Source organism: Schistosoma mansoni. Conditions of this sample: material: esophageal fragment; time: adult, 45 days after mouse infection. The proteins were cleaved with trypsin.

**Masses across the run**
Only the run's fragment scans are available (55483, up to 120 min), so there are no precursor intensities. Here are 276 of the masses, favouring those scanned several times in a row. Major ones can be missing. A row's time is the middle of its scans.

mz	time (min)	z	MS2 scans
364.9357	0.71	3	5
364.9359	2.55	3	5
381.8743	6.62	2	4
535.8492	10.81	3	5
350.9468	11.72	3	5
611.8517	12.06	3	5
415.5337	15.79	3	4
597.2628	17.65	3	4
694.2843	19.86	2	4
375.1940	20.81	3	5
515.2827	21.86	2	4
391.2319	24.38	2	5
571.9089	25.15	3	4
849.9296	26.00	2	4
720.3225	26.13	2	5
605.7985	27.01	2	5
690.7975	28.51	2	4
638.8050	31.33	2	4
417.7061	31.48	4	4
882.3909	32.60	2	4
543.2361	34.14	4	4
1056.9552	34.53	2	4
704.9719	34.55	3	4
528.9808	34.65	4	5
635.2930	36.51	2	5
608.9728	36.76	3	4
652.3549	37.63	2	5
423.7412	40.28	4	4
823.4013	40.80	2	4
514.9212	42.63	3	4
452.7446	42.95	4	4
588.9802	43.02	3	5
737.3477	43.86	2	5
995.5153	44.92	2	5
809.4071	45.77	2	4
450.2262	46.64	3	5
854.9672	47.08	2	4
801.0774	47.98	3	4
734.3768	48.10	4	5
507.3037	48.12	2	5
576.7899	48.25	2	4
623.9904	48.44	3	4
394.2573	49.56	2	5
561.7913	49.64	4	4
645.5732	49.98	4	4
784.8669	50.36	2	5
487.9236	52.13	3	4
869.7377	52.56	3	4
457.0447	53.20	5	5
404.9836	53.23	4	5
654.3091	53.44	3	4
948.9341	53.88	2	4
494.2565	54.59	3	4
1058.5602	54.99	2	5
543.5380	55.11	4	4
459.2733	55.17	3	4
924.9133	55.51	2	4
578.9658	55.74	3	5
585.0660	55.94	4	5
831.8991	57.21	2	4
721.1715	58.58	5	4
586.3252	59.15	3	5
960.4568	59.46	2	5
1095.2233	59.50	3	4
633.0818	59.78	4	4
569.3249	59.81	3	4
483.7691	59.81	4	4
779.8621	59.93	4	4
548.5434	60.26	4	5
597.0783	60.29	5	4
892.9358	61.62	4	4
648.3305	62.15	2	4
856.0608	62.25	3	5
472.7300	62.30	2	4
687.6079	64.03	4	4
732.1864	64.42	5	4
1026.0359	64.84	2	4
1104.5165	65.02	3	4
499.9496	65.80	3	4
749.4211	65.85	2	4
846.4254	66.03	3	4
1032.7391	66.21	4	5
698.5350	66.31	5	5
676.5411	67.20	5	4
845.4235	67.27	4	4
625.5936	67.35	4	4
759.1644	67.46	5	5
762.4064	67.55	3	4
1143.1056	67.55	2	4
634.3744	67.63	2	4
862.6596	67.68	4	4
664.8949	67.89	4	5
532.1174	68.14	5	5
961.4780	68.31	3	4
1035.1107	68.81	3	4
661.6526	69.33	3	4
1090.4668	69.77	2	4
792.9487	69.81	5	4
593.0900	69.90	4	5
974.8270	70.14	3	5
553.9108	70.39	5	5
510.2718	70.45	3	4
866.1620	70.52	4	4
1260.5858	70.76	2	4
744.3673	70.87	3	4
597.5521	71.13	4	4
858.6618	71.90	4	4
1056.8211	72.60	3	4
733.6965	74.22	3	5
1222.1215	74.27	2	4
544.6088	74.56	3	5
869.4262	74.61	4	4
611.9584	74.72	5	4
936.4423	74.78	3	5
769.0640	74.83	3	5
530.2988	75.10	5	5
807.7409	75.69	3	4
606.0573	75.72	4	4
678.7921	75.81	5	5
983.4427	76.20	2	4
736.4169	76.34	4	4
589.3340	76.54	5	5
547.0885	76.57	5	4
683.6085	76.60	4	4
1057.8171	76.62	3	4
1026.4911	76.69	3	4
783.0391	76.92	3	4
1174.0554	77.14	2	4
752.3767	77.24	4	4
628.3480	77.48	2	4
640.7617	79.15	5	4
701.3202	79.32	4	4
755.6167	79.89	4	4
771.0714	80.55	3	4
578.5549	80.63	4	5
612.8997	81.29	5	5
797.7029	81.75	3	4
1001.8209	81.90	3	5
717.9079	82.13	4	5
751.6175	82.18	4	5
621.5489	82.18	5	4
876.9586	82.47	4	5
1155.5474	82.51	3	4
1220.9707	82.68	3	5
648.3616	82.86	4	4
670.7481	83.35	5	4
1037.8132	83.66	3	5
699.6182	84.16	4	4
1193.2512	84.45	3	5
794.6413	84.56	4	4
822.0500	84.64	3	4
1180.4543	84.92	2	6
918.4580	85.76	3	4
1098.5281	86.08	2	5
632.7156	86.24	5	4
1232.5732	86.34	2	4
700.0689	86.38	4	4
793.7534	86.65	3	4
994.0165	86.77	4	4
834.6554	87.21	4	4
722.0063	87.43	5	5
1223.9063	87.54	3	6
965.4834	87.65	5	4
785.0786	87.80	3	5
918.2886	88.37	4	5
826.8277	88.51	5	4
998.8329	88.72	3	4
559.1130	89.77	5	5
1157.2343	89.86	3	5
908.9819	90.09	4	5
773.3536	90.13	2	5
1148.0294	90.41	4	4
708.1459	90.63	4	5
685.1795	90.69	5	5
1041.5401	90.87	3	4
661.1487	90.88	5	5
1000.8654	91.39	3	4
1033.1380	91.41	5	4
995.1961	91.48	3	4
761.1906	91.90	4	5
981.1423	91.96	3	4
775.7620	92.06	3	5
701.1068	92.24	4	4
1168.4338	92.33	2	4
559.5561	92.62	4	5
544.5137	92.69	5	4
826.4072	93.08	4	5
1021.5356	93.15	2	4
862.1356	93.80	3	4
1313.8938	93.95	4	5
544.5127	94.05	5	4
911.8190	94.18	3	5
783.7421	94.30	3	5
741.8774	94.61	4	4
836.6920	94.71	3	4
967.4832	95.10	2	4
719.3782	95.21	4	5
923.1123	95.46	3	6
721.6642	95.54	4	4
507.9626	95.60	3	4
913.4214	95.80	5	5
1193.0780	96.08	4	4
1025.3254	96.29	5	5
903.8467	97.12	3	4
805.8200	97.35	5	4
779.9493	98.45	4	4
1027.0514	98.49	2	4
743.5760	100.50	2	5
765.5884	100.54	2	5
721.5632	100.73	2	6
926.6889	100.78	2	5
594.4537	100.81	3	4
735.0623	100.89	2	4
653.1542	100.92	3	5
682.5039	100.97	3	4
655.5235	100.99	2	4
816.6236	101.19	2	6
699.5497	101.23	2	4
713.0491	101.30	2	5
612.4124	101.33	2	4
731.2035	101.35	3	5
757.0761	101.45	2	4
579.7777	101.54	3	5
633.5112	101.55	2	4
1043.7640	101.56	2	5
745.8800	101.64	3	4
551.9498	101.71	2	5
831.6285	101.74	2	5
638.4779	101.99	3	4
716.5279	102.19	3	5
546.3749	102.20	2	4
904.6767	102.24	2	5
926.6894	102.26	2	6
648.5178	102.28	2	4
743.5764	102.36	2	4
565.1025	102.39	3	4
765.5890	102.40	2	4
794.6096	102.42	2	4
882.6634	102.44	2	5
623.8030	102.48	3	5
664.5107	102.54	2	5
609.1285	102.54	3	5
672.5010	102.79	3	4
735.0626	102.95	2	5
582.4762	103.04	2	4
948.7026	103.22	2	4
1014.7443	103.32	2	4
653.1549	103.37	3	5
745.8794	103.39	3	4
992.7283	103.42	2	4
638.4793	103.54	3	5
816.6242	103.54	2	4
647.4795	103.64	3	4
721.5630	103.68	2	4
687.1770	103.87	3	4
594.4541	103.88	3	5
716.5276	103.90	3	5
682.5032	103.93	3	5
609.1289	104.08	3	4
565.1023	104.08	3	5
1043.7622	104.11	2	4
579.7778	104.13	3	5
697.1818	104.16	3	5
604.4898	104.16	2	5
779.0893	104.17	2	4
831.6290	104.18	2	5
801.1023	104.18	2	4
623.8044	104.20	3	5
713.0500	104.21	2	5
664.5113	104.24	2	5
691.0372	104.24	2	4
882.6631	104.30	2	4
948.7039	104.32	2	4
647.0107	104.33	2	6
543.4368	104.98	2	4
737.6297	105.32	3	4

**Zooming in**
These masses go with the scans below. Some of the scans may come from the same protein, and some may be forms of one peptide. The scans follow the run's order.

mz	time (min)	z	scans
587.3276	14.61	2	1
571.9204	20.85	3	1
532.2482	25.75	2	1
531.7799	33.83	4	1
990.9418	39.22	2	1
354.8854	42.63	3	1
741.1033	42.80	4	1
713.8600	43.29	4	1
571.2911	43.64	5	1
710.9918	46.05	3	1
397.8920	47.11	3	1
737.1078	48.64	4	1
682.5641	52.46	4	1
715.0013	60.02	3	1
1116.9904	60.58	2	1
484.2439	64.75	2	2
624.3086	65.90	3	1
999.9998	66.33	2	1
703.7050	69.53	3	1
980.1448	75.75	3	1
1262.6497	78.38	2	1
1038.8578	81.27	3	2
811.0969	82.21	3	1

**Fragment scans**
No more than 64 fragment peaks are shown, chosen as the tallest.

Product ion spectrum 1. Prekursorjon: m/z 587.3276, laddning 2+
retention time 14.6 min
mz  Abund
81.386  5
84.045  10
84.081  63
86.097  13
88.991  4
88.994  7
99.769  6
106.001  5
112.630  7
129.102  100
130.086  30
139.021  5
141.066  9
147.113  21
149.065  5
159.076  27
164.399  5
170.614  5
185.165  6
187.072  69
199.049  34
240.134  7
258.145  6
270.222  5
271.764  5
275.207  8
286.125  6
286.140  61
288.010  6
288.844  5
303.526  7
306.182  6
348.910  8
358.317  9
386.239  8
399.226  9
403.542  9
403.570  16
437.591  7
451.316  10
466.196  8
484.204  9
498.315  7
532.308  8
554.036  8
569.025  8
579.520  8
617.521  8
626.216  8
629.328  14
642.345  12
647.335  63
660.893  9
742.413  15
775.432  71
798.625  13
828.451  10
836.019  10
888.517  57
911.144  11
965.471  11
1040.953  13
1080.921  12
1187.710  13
Match: GEVLKDEQKK (prob. 99%)
Assignments: 84.045 -> imm E-H2O; 84.081 -> imm K-NH3; 86.097 -> imm L/I; 129.102 -> y1-H2O; 130.086 -> y1-NH3; 147.113 -> y1; 159.076 -> a2; 187.072 -> b2; 258.145 -> a3; 275.207 -> y2; 286.140 -> b3; 386.239 -> y3-NH3; 399.226 -> b4; 532.308 -> y4; 629.328 -> y5-H2O; 642.345 -> b6; 647.335 -> y5; 775.432 -> y6; 888.517 -> y7

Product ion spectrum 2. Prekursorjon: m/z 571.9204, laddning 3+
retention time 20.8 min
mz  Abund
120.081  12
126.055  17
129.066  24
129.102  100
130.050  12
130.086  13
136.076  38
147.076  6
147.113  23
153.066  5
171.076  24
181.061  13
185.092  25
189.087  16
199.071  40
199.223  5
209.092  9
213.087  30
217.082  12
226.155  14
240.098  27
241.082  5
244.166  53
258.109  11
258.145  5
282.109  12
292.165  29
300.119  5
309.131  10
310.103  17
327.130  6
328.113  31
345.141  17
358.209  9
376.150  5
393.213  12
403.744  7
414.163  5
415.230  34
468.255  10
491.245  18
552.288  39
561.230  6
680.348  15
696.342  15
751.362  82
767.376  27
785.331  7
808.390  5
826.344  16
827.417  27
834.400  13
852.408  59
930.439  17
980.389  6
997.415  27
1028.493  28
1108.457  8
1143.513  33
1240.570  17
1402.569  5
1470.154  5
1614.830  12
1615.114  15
Match: ESEQPDSNFQHGNPK (prob. 99%)
Assignments: 120.081 -> imm F; 129.102 -> y1-H2O; 130.086 -> y1-NH3; 147.113 -> y1; 189.087 -> a2; 199.071 -> b2-H2O; 217.082 -> b2; 226.155 -> y2-H2O; 244.166 -> y2; 282.109 -> PDS-H2O internal; 300.119 -> PDS internal; 309.131 -> HGN internal; 327.130 -> SEQ-H2O internal; 328.113 -> b3-H2O; 345.141 -> SEQ internal; 358.209 -> y3; 414.163 -> PDSN internal; 415.230 -> y4; 552.288 -> y5; 561.230 -> PDSNF internal; 680.348 -> y6; 827.417 -> y7; 1028.493 -> y9; 1143.513 -> y10; 1240.570 -> y11

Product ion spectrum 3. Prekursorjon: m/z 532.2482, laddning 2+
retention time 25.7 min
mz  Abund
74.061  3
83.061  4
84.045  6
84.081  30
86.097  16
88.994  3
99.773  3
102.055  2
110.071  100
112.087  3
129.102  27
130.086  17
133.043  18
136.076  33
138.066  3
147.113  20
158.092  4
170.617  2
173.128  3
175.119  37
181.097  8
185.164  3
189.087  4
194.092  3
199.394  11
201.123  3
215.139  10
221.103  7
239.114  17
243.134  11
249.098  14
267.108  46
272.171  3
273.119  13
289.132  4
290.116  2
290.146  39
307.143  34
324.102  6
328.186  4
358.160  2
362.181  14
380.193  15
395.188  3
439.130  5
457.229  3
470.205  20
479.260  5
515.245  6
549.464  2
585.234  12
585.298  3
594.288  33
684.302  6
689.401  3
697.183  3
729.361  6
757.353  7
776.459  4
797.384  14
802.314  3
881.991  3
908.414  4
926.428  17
Match: HELVDYC[+57.0215]K (prob. 99%)
Assignments: 84.045 -> imm E-H2O; 84.081 -> imm K-NH3; 86.097 -> imm L/I; 102.055 -> imm E; 110.071 -> imm H; 129.102 -> y1-H2O; 130.086 -> y1-NH3; 133.043 -> imm C(cam); 136.076 -> imm Y; 147.113 -> y1; 215.139 -> EL-CO internal; 239.114 -> a2; 243.134 -> EL internal; 249.098 -> b2-H2O; 267.108 -> b2; 289.132 -> y2-H2O; 290.116 -> y2-NH3; 307.143 -> y2; 324.102 -> YC[+57.0215] internal; 328.186 -> LVD internal; 362.181 -> b3-H2O; 380.193 -> b3; 439.130 -> DYC[+57.0215] internal; 457.229 -> ELVD internal; 470.205 -> y3; 479.260 -> b4; 585.234 -> y4; 594.288 -> b5; 684.302 -> y5; 729.361 -> a6; 757.353 -> b6; 797.384 -> y6; 908.414 -> y7-H2O; 926.428 -> y7

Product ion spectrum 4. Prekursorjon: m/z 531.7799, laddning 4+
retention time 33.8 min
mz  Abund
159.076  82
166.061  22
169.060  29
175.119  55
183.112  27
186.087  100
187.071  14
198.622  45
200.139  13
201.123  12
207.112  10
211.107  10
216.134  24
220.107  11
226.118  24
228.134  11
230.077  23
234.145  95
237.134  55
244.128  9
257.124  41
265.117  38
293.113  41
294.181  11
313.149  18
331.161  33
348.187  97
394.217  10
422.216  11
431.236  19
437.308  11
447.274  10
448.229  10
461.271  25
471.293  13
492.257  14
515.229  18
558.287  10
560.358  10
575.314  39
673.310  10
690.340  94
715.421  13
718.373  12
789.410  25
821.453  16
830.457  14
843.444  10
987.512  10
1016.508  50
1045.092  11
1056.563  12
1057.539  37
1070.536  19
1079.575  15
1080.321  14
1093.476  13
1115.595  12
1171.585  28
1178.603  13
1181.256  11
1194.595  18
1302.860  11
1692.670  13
Match: AGQVHTGFNRPAVVDNINSK (prob. 90%)
Assignments: 216.134 -> y2-H2O; 234.145 -> y2; 257.124 -> b3; 331.161 -> y3-NH3; 348.187 -> y3; 422.216 -> GQVH internal; 461.271 -> y4; 558.287 -> y5-NH3; 575.314 -> y5; 673.310 -> y6-NH3; 690.340 -> y6; 789.410 -> y7; 1056.563 -> y10

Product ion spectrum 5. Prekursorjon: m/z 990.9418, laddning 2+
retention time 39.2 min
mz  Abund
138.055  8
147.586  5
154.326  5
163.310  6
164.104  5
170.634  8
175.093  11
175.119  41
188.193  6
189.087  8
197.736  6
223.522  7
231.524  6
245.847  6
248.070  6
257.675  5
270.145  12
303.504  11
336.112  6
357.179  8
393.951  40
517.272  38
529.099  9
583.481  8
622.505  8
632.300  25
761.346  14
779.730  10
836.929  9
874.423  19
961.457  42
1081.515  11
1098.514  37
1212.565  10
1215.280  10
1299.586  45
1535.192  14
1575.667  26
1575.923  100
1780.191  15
Match: TSVSC[+57.0215]FSNHSIEDNIDR (prob. 99%)
Assignments: 175.119 -> y1; 189.087 -> b2; 248.070 -> SC[+57.0215] internal; 270.145 -> b3-H2O; 357.179 -> b4-H2O; 517.272 -> y4; 632.300 -> y5; 761.346 -> y6; 874.423 -> y7; 961.457 -> y8; 1098.514 -> y9; 1212.565 -> y10; 1299.586 -> y11

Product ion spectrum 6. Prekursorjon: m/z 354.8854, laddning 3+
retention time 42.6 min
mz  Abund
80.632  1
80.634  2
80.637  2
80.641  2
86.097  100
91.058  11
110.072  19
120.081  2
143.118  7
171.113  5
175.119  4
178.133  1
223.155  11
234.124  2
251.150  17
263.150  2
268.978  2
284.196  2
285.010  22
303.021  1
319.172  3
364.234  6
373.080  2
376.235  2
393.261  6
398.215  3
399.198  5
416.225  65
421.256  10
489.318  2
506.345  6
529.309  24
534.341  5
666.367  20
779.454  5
Match: IGILHIPSGR (prob. 99%)
Assignments: 86.097 -> imm L/I; 110.072 -> imm H; 143.118 -> a2; 171.113 -> b2; 175.119 -> y1; 223.155 -> LH-CO internal; 251.150 -> LH internal; 284.196 -> b3; 319.172 -> y3; 364.234 -> ILH internal; 398.215 -> y4-H2O; 399.198 -> y4-NH3; 416.225 -> y4; 421.256 -> GILH internal; 506.345 -> a5; 529.309 -> y5; 534.341 -> b5; 666.367 -> y6; 779.454 -> y7

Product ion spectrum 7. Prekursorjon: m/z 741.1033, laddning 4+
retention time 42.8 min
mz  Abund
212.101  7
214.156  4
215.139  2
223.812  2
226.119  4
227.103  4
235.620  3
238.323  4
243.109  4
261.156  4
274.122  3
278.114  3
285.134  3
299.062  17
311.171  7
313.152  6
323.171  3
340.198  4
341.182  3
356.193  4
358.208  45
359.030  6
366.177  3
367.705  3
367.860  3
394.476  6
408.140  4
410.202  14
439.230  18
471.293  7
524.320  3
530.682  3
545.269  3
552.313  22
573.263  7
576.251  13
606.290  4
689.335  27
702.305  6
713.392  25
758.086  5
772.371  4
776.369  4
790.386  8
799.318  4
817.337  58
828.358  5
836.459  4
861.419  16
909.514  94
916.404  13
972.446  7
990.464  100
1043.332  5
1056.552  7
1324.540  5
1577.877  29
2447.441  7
Match: VDHSHITAEPPTNYEDVM[+15.9949]PVNQLPNK (prob. 90%)
Assignments: 212.101 -> PN internal; 215.139 -> IT internal; 227.103 -> EP internal; 243.109 -> NQ internal; 261.156 -> y2; 278.114 -> NY internal; 311.171 -> PVN internal; 313.152 -> PTN internal; 340.198 -> y3-H2O; 341.182 -> y3-NH3; 356.193 -> NQL internal; 358.208 -> y3; 408.140 -> YED internal; 410.202 -> PPTN internal; 439.230 -> SHIT internal; 471.293 -> y4; 552.313 -> PVNQL internal; 573.263 -> PPTNY internal; 576.251 -> b5; 689.335 -> b6; 702.305 -> PPTNYE internal; 713.392 -> y6; 772.371 -> b7-H2O; 790.386 -> b7; 861.419 -> b8; 909.514 -> y8; 972.446 -> b9-H2O; 990.464 -> b9; 1056.552 -> y9

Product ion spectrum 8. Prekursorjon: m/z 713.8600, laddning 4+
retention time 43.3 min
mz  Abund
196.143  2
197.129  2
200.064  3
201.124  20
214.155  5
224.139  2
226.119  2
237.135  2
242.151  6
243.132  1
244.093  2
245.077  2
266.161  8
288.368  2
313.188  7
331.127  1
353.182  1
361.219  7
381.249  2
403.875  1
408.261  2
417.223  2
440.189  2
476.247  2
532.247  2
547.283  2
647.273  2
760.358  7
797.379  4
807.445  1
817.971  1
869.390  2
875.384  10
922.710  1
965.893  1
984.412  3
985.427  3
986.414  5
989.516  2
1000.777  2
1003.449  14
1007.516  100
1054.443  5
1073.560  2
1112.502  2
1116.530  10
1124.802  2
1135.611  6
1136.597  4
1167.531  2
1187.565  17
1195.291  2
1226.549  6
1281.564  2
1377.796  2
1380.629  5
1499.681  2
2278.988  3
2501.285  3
Match: SILSQDEHETNINVHKPISYADSVR (prob. 90%)
Assignments: 201.124 -> b2; 237.135 -> VH internal; 244.093 -> QD internal; 245.077 -> DE internal; 266.161 -> HK internal; 331.127 -> SQD internal; 361.219 -> y3; 476.247 -> y4; 547.283 -> y5; 797.379 -> y7; 1007.516 -> y9; 1135.611 -> y10

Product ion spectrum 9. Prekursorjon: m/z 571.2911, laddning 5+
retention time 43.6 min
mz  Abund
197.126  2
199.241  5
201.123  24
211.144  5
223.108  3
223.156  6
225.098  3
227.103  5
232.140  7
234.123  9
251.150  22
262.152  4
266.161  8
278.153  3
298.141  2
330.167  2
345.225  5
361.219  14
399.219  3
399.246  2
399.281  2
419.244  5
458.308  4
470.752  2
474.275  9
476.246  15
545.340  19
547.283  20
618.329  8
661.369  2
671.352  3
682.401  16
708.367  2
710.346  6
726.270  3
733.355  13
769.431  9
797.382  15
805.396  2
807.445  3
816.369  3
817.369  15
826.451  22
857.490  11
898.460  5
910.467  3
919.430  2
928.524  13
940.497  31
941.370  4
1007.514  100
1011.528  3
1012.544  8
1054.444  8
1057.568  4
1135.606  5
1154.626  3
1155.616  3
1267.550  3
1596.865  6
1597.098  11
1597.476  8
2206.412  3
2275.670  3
Same neutral mass as scan 8, at another charge and at about the same time. Recurring here: scan 8's b2, y3, y4, y5, y7, y9 and y10.
Match: SILSQDEHETNINVHKPISYADSVR (prob. 90%)
Assignments: 201.123 -> b2; 361.219 -> y3; 476.246 -> y4; 547.283 -> y5; 710.346 -> y6; 797.382 -> y7; 910.467 -> y8; 1007.514 -> y9; 1135.606 -> y10

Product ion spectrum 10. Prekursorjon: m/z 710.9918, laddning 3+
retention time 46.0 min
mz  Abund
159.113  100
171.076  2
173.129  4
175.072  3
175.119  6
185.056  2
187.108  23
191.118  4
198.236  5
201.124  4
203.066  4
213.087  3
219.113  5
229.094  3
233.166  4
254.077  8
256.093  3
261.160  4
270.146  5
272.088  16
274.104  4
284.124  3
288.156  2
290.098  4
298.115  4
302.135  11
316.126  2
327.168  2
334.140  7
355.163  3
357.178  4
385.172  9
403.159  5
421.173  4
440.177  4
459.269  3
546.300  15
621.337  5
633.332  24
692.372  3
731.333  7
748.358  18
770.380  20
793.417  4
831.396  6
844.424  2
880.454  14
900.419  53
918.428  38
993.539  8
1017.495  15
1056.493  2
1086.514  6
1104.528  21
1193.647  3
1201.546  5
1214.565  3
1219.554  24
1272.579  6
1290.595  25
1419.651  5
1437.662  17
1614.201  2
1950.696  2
Match: no reliable match

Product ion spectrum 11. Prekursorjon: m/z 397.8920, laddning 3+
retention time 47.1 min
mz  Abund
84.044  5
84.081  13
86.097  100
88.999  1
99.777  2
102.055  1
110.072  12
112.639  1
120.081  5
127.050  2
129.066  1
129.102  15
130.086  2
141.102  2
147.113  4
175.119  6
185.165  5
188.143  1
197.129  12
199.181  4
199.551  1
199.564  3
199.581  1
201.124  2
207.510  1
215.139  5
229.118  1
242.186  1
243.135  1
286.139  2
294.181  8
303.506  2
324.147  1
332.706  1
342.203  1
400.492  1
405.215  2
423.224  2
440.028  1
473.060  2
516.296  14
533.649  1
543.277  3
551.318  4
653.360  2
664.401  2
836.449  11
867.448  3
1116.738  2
Match: ELIGDLKEFK (prob. 99%)
Assignments: 84.044 -> imm E-H2O; 84.081 -> imm K-NH3; 86.097 -> imm L/I; 102.055 -> a1; 120.081 -> imm F; 129.102 -> y1-H2O; 130.086 -> y1-NH3; 147.113 -> y1; 201.124 -> DL-CO internal; 215.139 -> a2; 229.118 -> DL internal; 242.186 -> LK internal; 243.135 -> b2; 286.139 -> IGD internal; 294.181 -> y2; 332.706 -> y5²⁺; 405.215 -> y3-H2O; 423.224 -> y3; 551.318 -> y4; 664.401 -> y5; 836.449 -> y7

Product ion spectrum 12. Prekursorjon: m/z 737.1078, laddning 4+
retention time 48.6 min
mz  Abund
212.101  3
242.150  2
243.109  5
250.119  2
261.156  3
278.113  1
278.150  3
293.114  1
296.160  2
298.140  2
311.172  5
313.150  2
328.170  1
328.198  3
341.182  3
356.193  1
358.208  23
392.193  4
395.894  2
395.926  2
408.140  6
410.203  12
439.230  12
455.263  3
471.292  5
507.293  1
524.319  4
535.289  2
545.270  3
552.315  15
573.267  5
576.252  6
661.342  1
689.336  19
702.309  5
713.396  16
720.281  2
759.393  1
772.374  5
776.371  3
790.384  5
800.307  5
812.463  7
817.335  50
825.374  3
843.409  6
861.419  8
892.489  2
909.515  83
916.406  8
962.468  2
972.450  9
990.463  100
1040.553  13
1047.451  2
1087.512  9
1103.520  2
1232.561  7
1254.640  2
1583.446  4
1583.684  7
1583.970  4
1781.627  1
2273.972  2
Relative to scan 7, the neutral mass is about 15.98 Da lighter. Recurring here: scan 7's b7, b8, b9, y2, y3, y4, y6 and y8. Moved by the same mass: that scan's y9 to 1040.553.
Match: VDHSHITAEPPTNYEDVMPVNQLPNK (prob. 99%)
Assignments: 212.101 -> PN internal; 242.150 -> QL internal; 243.109 -> NQ internal; 250.119 -> NY-CO internal; 261.156 -> y2; 278.113 -> NY internal; 278.150 -> PPT-H2O internal; 293.114 -> YE internal; 296.160 -> PPT internal; 298.140 -> AEP internal; 311.172 -> PVN internal; 313.150 -> PTN internal; 328.170 -> VMP internal; 341.182 -> y3-NH3; 356.193 -> NQL internal; 358.208 -> y3; 408.140 -> YED internal; 410.203 -> PPTN internal; 439.230 -> SHIT internal; 455.263 -> y8²⁺; 471.292 -> y4; 552.315 -> PVNQL internal; 573.267 -> PPTNY internal; 576.252 -> b5; 661.342 -> a6; 689.336 -> b6; 702.309 -> PPTNYE internal; 713.396 -> y6; 720.281 -> PTNYED internal; 772.374 -> b7-H2O; 790.384 -> b7; 812.463 -> y7; 843.409 -> b8-H2O; 861.419 -> b8; 892.489 -> y8-NH3; 909.515 -> y8; 962.468 -> a9; 972.450 -> b9-H2O; 990.463 -> b9; 1040.553 -> y9; 1087.512 -> b10; 1254.640 -> y11

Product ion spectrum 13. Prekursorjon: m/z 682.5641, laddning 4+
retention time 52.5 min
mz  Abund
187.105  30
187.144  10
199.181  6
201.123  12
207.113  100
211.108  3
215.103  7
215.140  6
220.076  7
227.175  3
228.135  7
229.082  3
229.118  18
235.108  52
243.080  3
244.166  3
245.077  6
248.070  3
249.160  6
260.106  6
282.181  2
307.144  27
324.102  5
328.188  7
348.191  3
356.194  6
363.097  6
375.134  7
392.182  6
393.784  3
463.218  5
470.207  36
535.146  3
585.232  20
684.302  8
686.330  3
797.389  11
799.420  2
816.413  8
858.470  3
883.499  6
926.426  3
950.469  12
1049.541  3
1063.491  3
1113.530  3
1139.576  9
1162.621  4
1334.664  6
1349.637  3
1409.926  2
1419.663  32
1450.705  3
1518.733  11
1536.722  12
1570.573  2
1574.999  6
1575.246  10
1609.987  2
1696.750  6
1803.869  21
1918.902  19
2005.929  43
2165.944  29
Relative to scan 3, the neutral mass is about 1663.75 Da heavier. The peaks in common include scan 3's y2, y3, y4, y5, y6 and y7.
Match: AYLDVC[+57.0215]SDGDLVAERHELVDYC[+57.0215]K (prob. 99%)
Assignments: 201.123 -> LD-CO internal; 207.113 -> a2; 215.103 -> DV internal; 220.076 -> C[+57.0215]S-CO internal; 229.118 -> LD internal; 235.108 -> b2; 248.070 -> C[+57.0215]S internal; 260.106 -> VC[+57.0215] internal; 307.144 -> y2; 324.102 -> YC[+57.0215] internal; 328.188 -> LDV internal; 348.191 -> b3; 363.097 -> C[+57.0215]SD internal; 375.134 -> DVC[+57.0215] internal; 392.182 -> YLD internal; 463.218 -> b4; 470.207 -> y3; 585.232 -> y4; 684.302 -> y5; 797.389 -> y6; 816.413 -> y13²⁺; 926.426 -> y7; 1063.491 -> y8; 1419.663 -> y11; 1518.733 -> y12; 1803.869 -> y15; 1918.902 -> y16; 2005.929 -> y17; 2165.944 -> y18

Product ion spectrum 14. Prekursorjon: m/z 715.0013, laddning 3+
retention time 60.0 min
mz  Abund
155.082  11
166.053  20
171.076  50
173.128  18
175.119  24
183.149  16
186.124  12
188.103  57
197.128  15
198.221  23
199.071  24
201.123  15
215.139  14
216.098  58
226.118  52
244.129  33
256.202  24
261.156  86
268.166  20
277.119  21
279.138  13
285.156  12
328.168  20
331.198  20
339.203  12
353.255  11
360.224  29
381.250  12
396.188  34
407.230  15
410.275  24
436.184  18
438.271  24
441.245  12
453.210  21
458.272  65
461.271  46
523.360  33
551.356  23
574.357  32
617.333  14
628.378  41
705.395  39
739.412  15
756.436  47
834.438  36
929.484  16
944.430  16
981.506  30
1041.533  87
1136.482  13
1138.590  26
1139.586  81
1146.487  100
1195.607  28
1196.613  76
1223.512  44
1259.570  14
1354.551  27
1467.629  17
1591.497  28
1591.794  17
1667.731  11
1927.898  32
Match: NTSSDGDRESLFEMLTVNK (prob. 90%)
Assignments: 188.103 -> a2; 199.071 -> b2-NH3; 216.098 -> b2; 244.129 -> y2-NH3; 261.156 -> y2; 360.224 -> y3; 461.271 -> y4; 574.357 -> y5; 705.395 -> y6; 834.438 -> y7; 981.506 -> y8; 1927.898 -> y17

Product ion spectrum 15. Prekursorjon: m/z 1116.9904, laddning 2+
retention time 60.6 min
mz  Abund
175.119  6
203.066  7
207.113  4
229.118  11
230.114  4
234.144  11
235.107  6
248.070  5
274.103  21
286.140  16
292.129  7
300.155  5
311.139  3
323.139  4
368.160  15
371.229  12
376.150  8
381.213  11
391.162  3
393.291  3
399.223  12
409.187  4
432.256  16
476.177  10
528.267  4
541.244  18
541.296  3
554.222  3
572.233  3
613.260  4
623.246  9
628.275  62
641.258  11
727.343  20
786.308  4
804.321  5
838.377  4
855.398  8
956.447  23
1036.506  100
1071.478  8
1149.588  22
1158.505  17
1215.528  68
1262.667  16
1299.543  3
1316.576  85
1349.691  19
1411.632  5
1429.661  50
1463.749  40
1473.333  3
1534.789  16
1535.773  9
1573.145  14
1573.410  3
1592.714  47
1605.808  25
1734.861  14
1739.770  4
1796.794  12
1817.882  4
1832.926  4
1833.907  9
Match: SDAYGFYLTGSDTQVSC[+57.0215]FSK (prob. 99%)
Assignments: 203.066 -> b2; 207.113 -> AY-CO internal; 230.114 -> TQ internal; 234.144 -> y2; 235.107 -> AY internal; 248.070 -> SC[+57.0215] internal; 274.103 -> b3; 292.129 -> AYG internal; 311.139 -> FY internal; 368.160 -> YGF internal; 381.213 -> y3; 476.177 -> b5-H2O; 541.244 -> y4; 613.260 -> a6; 623.246 -> b6-H2O; 628.275 -> y5; 641.258 -> b6; 727.343 -> y6; 786.308 -> b7-H2O; 804.321 -> b7; 838.377 -> y7-NH3; 855.398 -> y7; 956.447 -> y8; 1071.478 -> y9; 1158.505 -> y10; 1215.528 -> y11; 1299.543 -> y12-NH3; 1316.576 -> y12; 1429.661 -> y13; 1592.714 -> y14; 1796.794 -> y16

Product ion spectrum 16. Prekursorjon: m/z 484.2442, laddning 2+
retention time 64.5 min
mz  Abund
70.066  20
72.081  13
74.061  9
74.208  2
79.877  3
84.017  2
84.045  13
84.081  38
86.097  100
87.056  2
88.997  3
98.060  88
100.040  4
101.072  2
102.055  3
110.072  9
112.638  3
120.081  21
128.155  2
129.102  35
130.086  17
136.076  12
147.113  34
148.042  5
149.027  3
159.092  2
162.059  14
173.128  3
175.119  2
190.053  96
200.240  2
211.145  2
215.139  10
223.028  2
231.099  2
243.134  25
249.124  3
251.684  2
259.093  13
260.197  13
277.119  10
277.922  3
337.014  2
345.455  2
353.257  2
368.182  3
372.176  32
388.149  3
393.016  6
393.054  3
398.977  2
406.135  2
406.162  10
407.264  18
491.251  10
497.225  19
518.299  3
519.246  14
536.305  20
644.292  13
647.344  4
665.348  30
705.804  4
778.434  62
Match: [+42.0106]-M[+15.9949]LEEFIK (prob. 99%)
Assignments: 84.045 -> imm E-H2O; 84.081 -> imm K-NH3; 86.097 -> imm L/I; 102.055 -> imm E; 120.081 -> imm F; 129.102 -> y1-H2O; 130.086 -> y1-NH3; 147.113 -> y1; 162.059 -> a1; 190.053 -> b1; 215.139 -> LE-CO internal; 231.099 -> EE-CO internal; 243.134 -> LE internal; 249.124 -> EF-CO internal; 259.093 -> EE internal; 260.197 -> y2; 277.119 -> EF internal; 368.182 -> b3-CH4SO; 372.176 -> LEE internal; 388.149 -> EEF-H2O internal; 406.162 -> EEF internal; 407.264 -> y3; 497.225 -> b4-CH4SO; 518.299 -> y4-H2O; 519.246 -> LEEF internal; 536.305 -> y4; 644.292 -> b5-CH4SO; 647.344 -> y5-H2O; 665.348 -> y5; 778.434 -> y6

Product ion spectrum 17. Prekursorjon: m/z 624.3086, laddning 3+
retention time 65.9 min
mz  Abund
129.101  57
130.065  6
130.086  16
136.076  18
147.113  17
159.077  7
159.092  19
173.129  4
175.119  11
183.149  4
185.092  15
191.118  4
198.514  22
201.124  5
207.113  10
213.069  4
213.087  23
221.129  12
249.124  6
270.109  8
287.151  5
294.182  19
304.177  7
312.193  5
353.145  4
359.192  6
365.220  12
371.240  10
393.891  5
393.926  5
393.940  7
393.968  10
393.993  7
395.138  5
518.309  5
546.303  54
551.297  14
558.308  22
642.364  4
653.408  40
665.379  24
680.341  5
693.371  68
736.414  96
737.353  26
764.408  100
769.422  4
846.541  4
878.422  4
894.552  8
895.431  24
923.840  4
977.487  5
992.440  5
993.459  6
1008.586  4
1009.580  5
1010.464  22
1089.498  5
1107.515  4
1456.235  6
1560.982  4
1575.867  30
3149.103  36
Match: FRLEFAPDGTGEWAFK (prob. 99%)
Assignments: 129.101 -> y1-H2O; 130.086 -> y1-NH3; 147.113 -> y1; 159.077 -> GT internal; 159.092 -> imm W; 185.092 -> PD-CO internal; 213.087 -> PD internal; 270.109 -> PDG internal; 287.151 -> b2-NH3; 294.182 -> y2; 304.177 -> b2; 365.220 -> y3; 518.309 -> a4; 546.303 -> b4; 551.297 -> y4; 665.379 -> a5; 680.341 -> y5; 693.371 -> b5; 736.414 -> a6; 764.408 -> b6; 895.431 -> y8; 992.440 -> y9-H2O; 1010.464 -> y9; 1089.498 -> y10-H2O; 1107.515 -> y10

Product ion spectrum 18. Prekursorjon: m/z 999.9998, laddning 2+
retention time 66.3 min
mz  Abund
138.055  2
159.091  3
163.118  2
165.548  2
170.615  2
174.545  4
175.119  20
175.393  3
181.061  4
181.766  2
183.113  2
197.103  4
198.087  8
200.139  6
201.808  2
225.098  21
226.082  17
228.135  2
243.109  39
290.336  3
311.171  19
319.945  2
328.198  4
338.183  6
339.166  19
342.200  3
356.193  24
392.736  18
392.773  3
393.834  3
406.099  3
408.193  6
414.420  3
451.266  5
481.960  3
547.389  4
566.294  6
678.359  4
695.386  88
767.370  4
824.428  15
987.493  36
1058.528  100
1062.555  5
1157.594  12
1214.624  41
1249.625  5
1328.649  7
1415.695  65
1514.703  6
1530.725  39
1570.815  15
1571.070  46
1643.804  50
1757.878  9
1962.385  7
Match: QNILDSNGVAYEPFYIR (prob. 99%)
Assignments: 175.119 -> y1; 200.139 -> NI-CO internal; 225.098 -> b2-H2O; 226.082 -> b2-NH3; 228.135 -> NI internal; 243.109 -> b2; 328.198 -> a3; 338.183 -> b3-H2O; 339.166 -> b3-NH3; 342.200 -> ILD internal; 356.193 -> b3; 408.193 -> PFY internal; 451.266 -> y3; 566.294 -> b5-H2O; 678.359 -> y5-NH3; 695.386 -> y5; 767.370 -> b7-H2O; 824.428 -> y6; 987.493 -> y7; 1058.528 -> y8; 1157.594 -> y9; 1214.624 -> y10; 1415.695 -> y12; 1530.725 -> y13; 1643.804 -> y14

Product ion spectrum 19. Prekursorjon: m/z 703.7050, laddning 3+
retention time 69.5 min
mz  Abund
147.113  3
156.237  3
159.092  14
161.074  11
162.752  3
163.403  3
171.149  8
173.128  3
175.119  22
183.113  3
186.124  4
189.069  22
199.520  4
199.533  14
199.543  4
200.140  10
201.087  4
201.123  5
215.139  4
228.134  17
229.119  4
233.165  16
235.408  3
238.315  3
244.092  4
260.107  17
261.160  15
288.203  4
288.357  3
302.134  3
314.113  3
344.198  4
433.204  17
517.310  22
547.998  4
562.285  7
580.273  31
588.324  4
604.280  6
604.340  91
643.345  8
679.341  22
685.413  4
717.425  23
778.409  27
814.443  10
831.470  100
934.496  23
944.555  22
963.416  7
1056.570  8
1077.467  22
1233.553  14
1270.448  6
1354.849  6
Match: FLTAEVFNNEINISGTALR (prob. 99%)
Assignments: 173.128 -> IS-CO internal; 175.119 -> y1; 183.113 -> IS-H2O internal; 200.140 -> IN-CO internal; 201.087 -> AE internal; 201.123 -> IS internal; 215.139 -> LT internal; 228.134 -> IN internal; 229.119 -> EV internal; 233.165 -> a2; 244.092 -> NE internal; 261.160 -> b2; 288.203 -> y2; 302.134 -> TAE internal; 344.198 -> b3-H2O; 517.310 -> y5; 562.285 -> b5; 604.340 -> y6; 643.345 -> b6-H2O; 717.425 -> y7; 814.443 -> y8-NH3; 831.470 -> y8; 944.555 -> y9; 1056.570 -> y10-NH3

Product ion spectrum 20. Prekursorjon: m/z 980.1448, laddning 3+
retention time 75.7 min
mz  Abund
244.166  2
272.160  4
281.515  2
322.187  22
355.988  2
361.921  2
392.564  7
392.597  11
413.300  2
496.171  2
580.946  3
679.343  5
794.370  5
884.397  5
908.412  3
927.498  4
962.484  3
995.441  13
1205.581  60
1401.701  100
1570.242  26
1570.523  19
Match: TVATSTFNLMNGNSVPVPLSNDLEDFR (prob. 90%)
Assignments: 244.166 -> a3; 272.160 -> b3; 322.187 -> y2; 679.343 -> y5; 794.370 -> y6; 908.412 -> y7; 995.441 -> y8; 1205.581 -> y10; 1401.701 -> y12

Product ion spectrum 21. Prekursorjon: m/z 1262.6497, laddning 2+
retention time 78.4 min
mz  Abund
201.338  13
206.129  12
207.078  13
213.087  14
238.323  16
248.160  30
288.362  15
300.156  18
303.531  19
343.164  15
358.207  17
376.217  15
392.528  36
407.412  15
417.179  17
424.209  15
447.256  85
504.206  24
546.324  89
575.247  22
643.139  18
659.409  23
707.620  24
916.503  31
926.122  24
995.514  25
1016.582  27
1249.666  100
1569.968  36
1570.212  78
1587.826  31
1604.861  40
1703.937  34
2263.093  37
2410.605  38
Match: AVESYDGVVQNISFVQEIVAQTK (prob. 90%)
Assignments: 248.160 -> y2; 300.156 -> b3; 358.207 -> y3-H2O; 376.217 -> y3; 447.256 -> y4; 546.324 -> y5; 659.409 -> y6; 916.503 -> y8; 1249.666 -> y11; 1587.826 -> y14-NH3; 1604.861 -> y14; 1703.937 -> y15

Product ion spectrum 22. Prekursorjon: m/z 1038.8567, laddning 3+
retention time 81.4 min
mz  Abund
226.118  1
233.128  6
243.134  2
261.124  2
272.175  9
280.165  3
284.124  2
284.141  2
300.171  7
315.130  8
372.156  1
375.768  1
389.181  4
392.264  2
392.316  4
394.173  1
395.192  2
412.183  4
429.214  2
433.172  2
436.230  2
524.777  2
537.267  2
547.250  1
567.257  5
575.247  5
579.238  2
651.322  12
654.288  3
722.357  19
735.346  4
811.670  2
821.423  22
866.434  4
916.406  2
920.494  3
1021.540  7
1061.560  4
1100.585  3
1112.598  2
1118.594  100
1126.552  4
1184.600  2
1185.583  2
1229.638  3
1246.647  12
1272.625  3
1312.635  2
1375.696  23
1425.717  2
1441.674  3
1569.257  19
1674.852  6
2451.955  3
Match: ADQPYPWGPESVIWIEQPTVVASQGFGR (prob. 90%)
Assignments: 226.118 -> QP internal; 233.128 -> PY-CO internal; 243.134 -> IE internal; 261.124 -> PY internal; 272.175 -> IW-CO internal; 284.124 -> GPE internal; 284.141 -> PW internal; 300.171 -> IW internal; 315.130 -> b3; 389.181 -> QPY internal; 394.173 -> b4-H2O; 412.183 -> b4; 429.214 -> WIE internal; 436.230 -> y4; 547.250 -> a5; 567.257 -> PWGPE internal; 575.247 -> b5; 651.322 -> y6; 654.288 -> b6-H2O; 722.357 -> y7; 821.423 -> y8; 920.494 -> y9; 1021.540 -> y10; 1118.594 -> y11; 1229.638 -> y12-NH3; 1246.647 -> y12; 1375.696 -> y13; 1674.852 -> y15

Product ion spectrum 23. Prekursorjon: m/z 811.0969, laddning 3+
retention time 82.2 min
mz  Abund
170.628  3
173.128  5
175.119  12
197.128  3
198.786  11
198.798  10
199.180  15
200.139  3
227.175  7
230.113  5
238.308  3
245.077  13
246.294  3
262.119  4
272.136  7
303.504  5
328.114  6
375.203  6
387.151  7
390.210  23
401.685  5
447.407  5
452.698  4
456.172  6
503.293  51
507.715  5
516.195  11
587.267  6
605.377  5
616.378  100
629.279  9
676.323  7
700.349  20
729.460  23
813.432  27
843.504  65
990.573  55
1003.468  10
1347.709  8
Match: LIDETQLPSSDELFNIILTNR (prob. 99%)
Assignments: 175.119 -> y1; 199.180 -> a2; 227.175 -> b2; 230.113 -> TQ internal; 245.077 -> DE internal; 262.119 -> FN internal; 272.136 -> y2-NH3; 375.203 -> LFN internal; 387.151 -> PSSD internal; 390.210 -> y3; 503.293 -> y4; 516.195 -> PSSDE internal; 616.378 -> y5; 629.279 -> PSSDEL internal; 700.349 -> b6; 729.460 -> y6; 813.432 -> b7; 843.504 -> y7; 990.573 -> y8

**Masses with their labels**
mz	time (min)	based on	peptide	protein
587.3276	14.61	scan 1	GEVLKDEQKK	Caprin-1 (G4VEP8)
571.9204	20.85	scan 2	ESEQPDSNFQHGNPK	Caprin-1 (G4VEP8)
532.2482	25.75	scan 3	HELVDYC[+57.0215]K	Tegument-associated antigen (B8YCP4)
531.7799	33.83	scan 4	AGQVHTGFNRPAVVDNINSK	Caprin-1 (G4VEP8)
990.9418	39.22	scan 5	TSVSC[+57.0215]FSNHSIEDNIDR	Caprin-1 (G4VEP8)
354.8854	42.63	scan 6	IGILHIPSGR	Fascin, putative (C4QKQ7)
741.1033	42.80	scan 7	VDHSHITAEPPTNYEDVM[+15.9949]PVNQLPNK	Caprin-1 (G4VEP8)
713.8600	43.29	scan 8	SILSQDEHETNINVHKPISYADSVR	Caprin-1 (G4VEP8)
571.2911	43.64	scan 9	SILSQDEHETNINVHKPISYADSVR	Caprin-1 (G4VEP8)
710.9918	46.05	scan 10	unassigned	-
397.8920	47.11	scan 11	ELIGDLKEFK	Tegument-associated antigen (B8YCP4)
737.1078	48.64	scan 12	VDHSHITAEPPTNYEDVMPVNQLPNK	Caprin-1 (G4VEP8)
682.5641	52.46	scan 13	AYLDVC[+57.0215]SDGDLVAERHELVDYC[+57.0215]K	Tegument-associated antigen (B8YCP4)
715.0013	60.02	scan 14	NTSSDGDRESLFEMLTVNK	Fascin, putative (C4QKQ7)
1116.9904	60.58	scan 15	SDAYGFYLTGSDTQVSC[+57.0215]FSK	Fascin, putative (C4QKQ7)
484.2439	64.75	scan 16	[+42.0106]-M[+15.9949]LEEFIK	Tegument-associated antigen (B8YCP4)
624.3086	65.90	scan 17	FRLEFAPDGTGEWAFK	Fascin, putative (C4QKQ7)
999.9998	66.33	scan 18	QNILDSNGVAYEPFYIR	Fascin, putative (C4QKQ7)
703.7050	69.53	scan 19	FLTAEVFNNEINISGTALR	Fascin, putative (C4QKQ7)
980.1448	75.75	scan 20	TVATSTFNLMNGNSVPVPLSNDLEDFR	Caprin-1 (G4VEP8)
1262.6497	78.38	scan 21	AVESYDGVVQNISFVQEIVAQTK	Caprin-1 (G4VEP8)
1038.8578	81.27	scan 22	ADQPYPWGPESVIWIEQPTVVASQGFGR	Fascin, putative (C4QKQ7)
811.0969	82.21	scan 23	LIDETQLPSSDELFNIILTNR	Fascin, putative (C4QKQ7)

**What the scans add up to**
- Scans 1, 2, 4, 5, 7, 8, 9, 12, 20 and 21: 8 peptides of Caprin-1 (G4VEP8). These scans cover residues 42-74, 175-201, 305-347, 392-416, 418-437 and 449-463 of its 517 residues.
- Scans 3, 11, 13 and 16: 4 peptides of Tegument-associated antigen (B8YCP4). These scans cover residues 1-30 and 113-122 of its 183 residues.
- Scans 6, 14, 15, 17, 18, 19, 22 and 23: 8 peptides of Fascin, putative (C4QKQ7). These scans cover residues 16-44, 91-126, 163-190, 403-421, 455-475 and 494-510 of its 618 residues.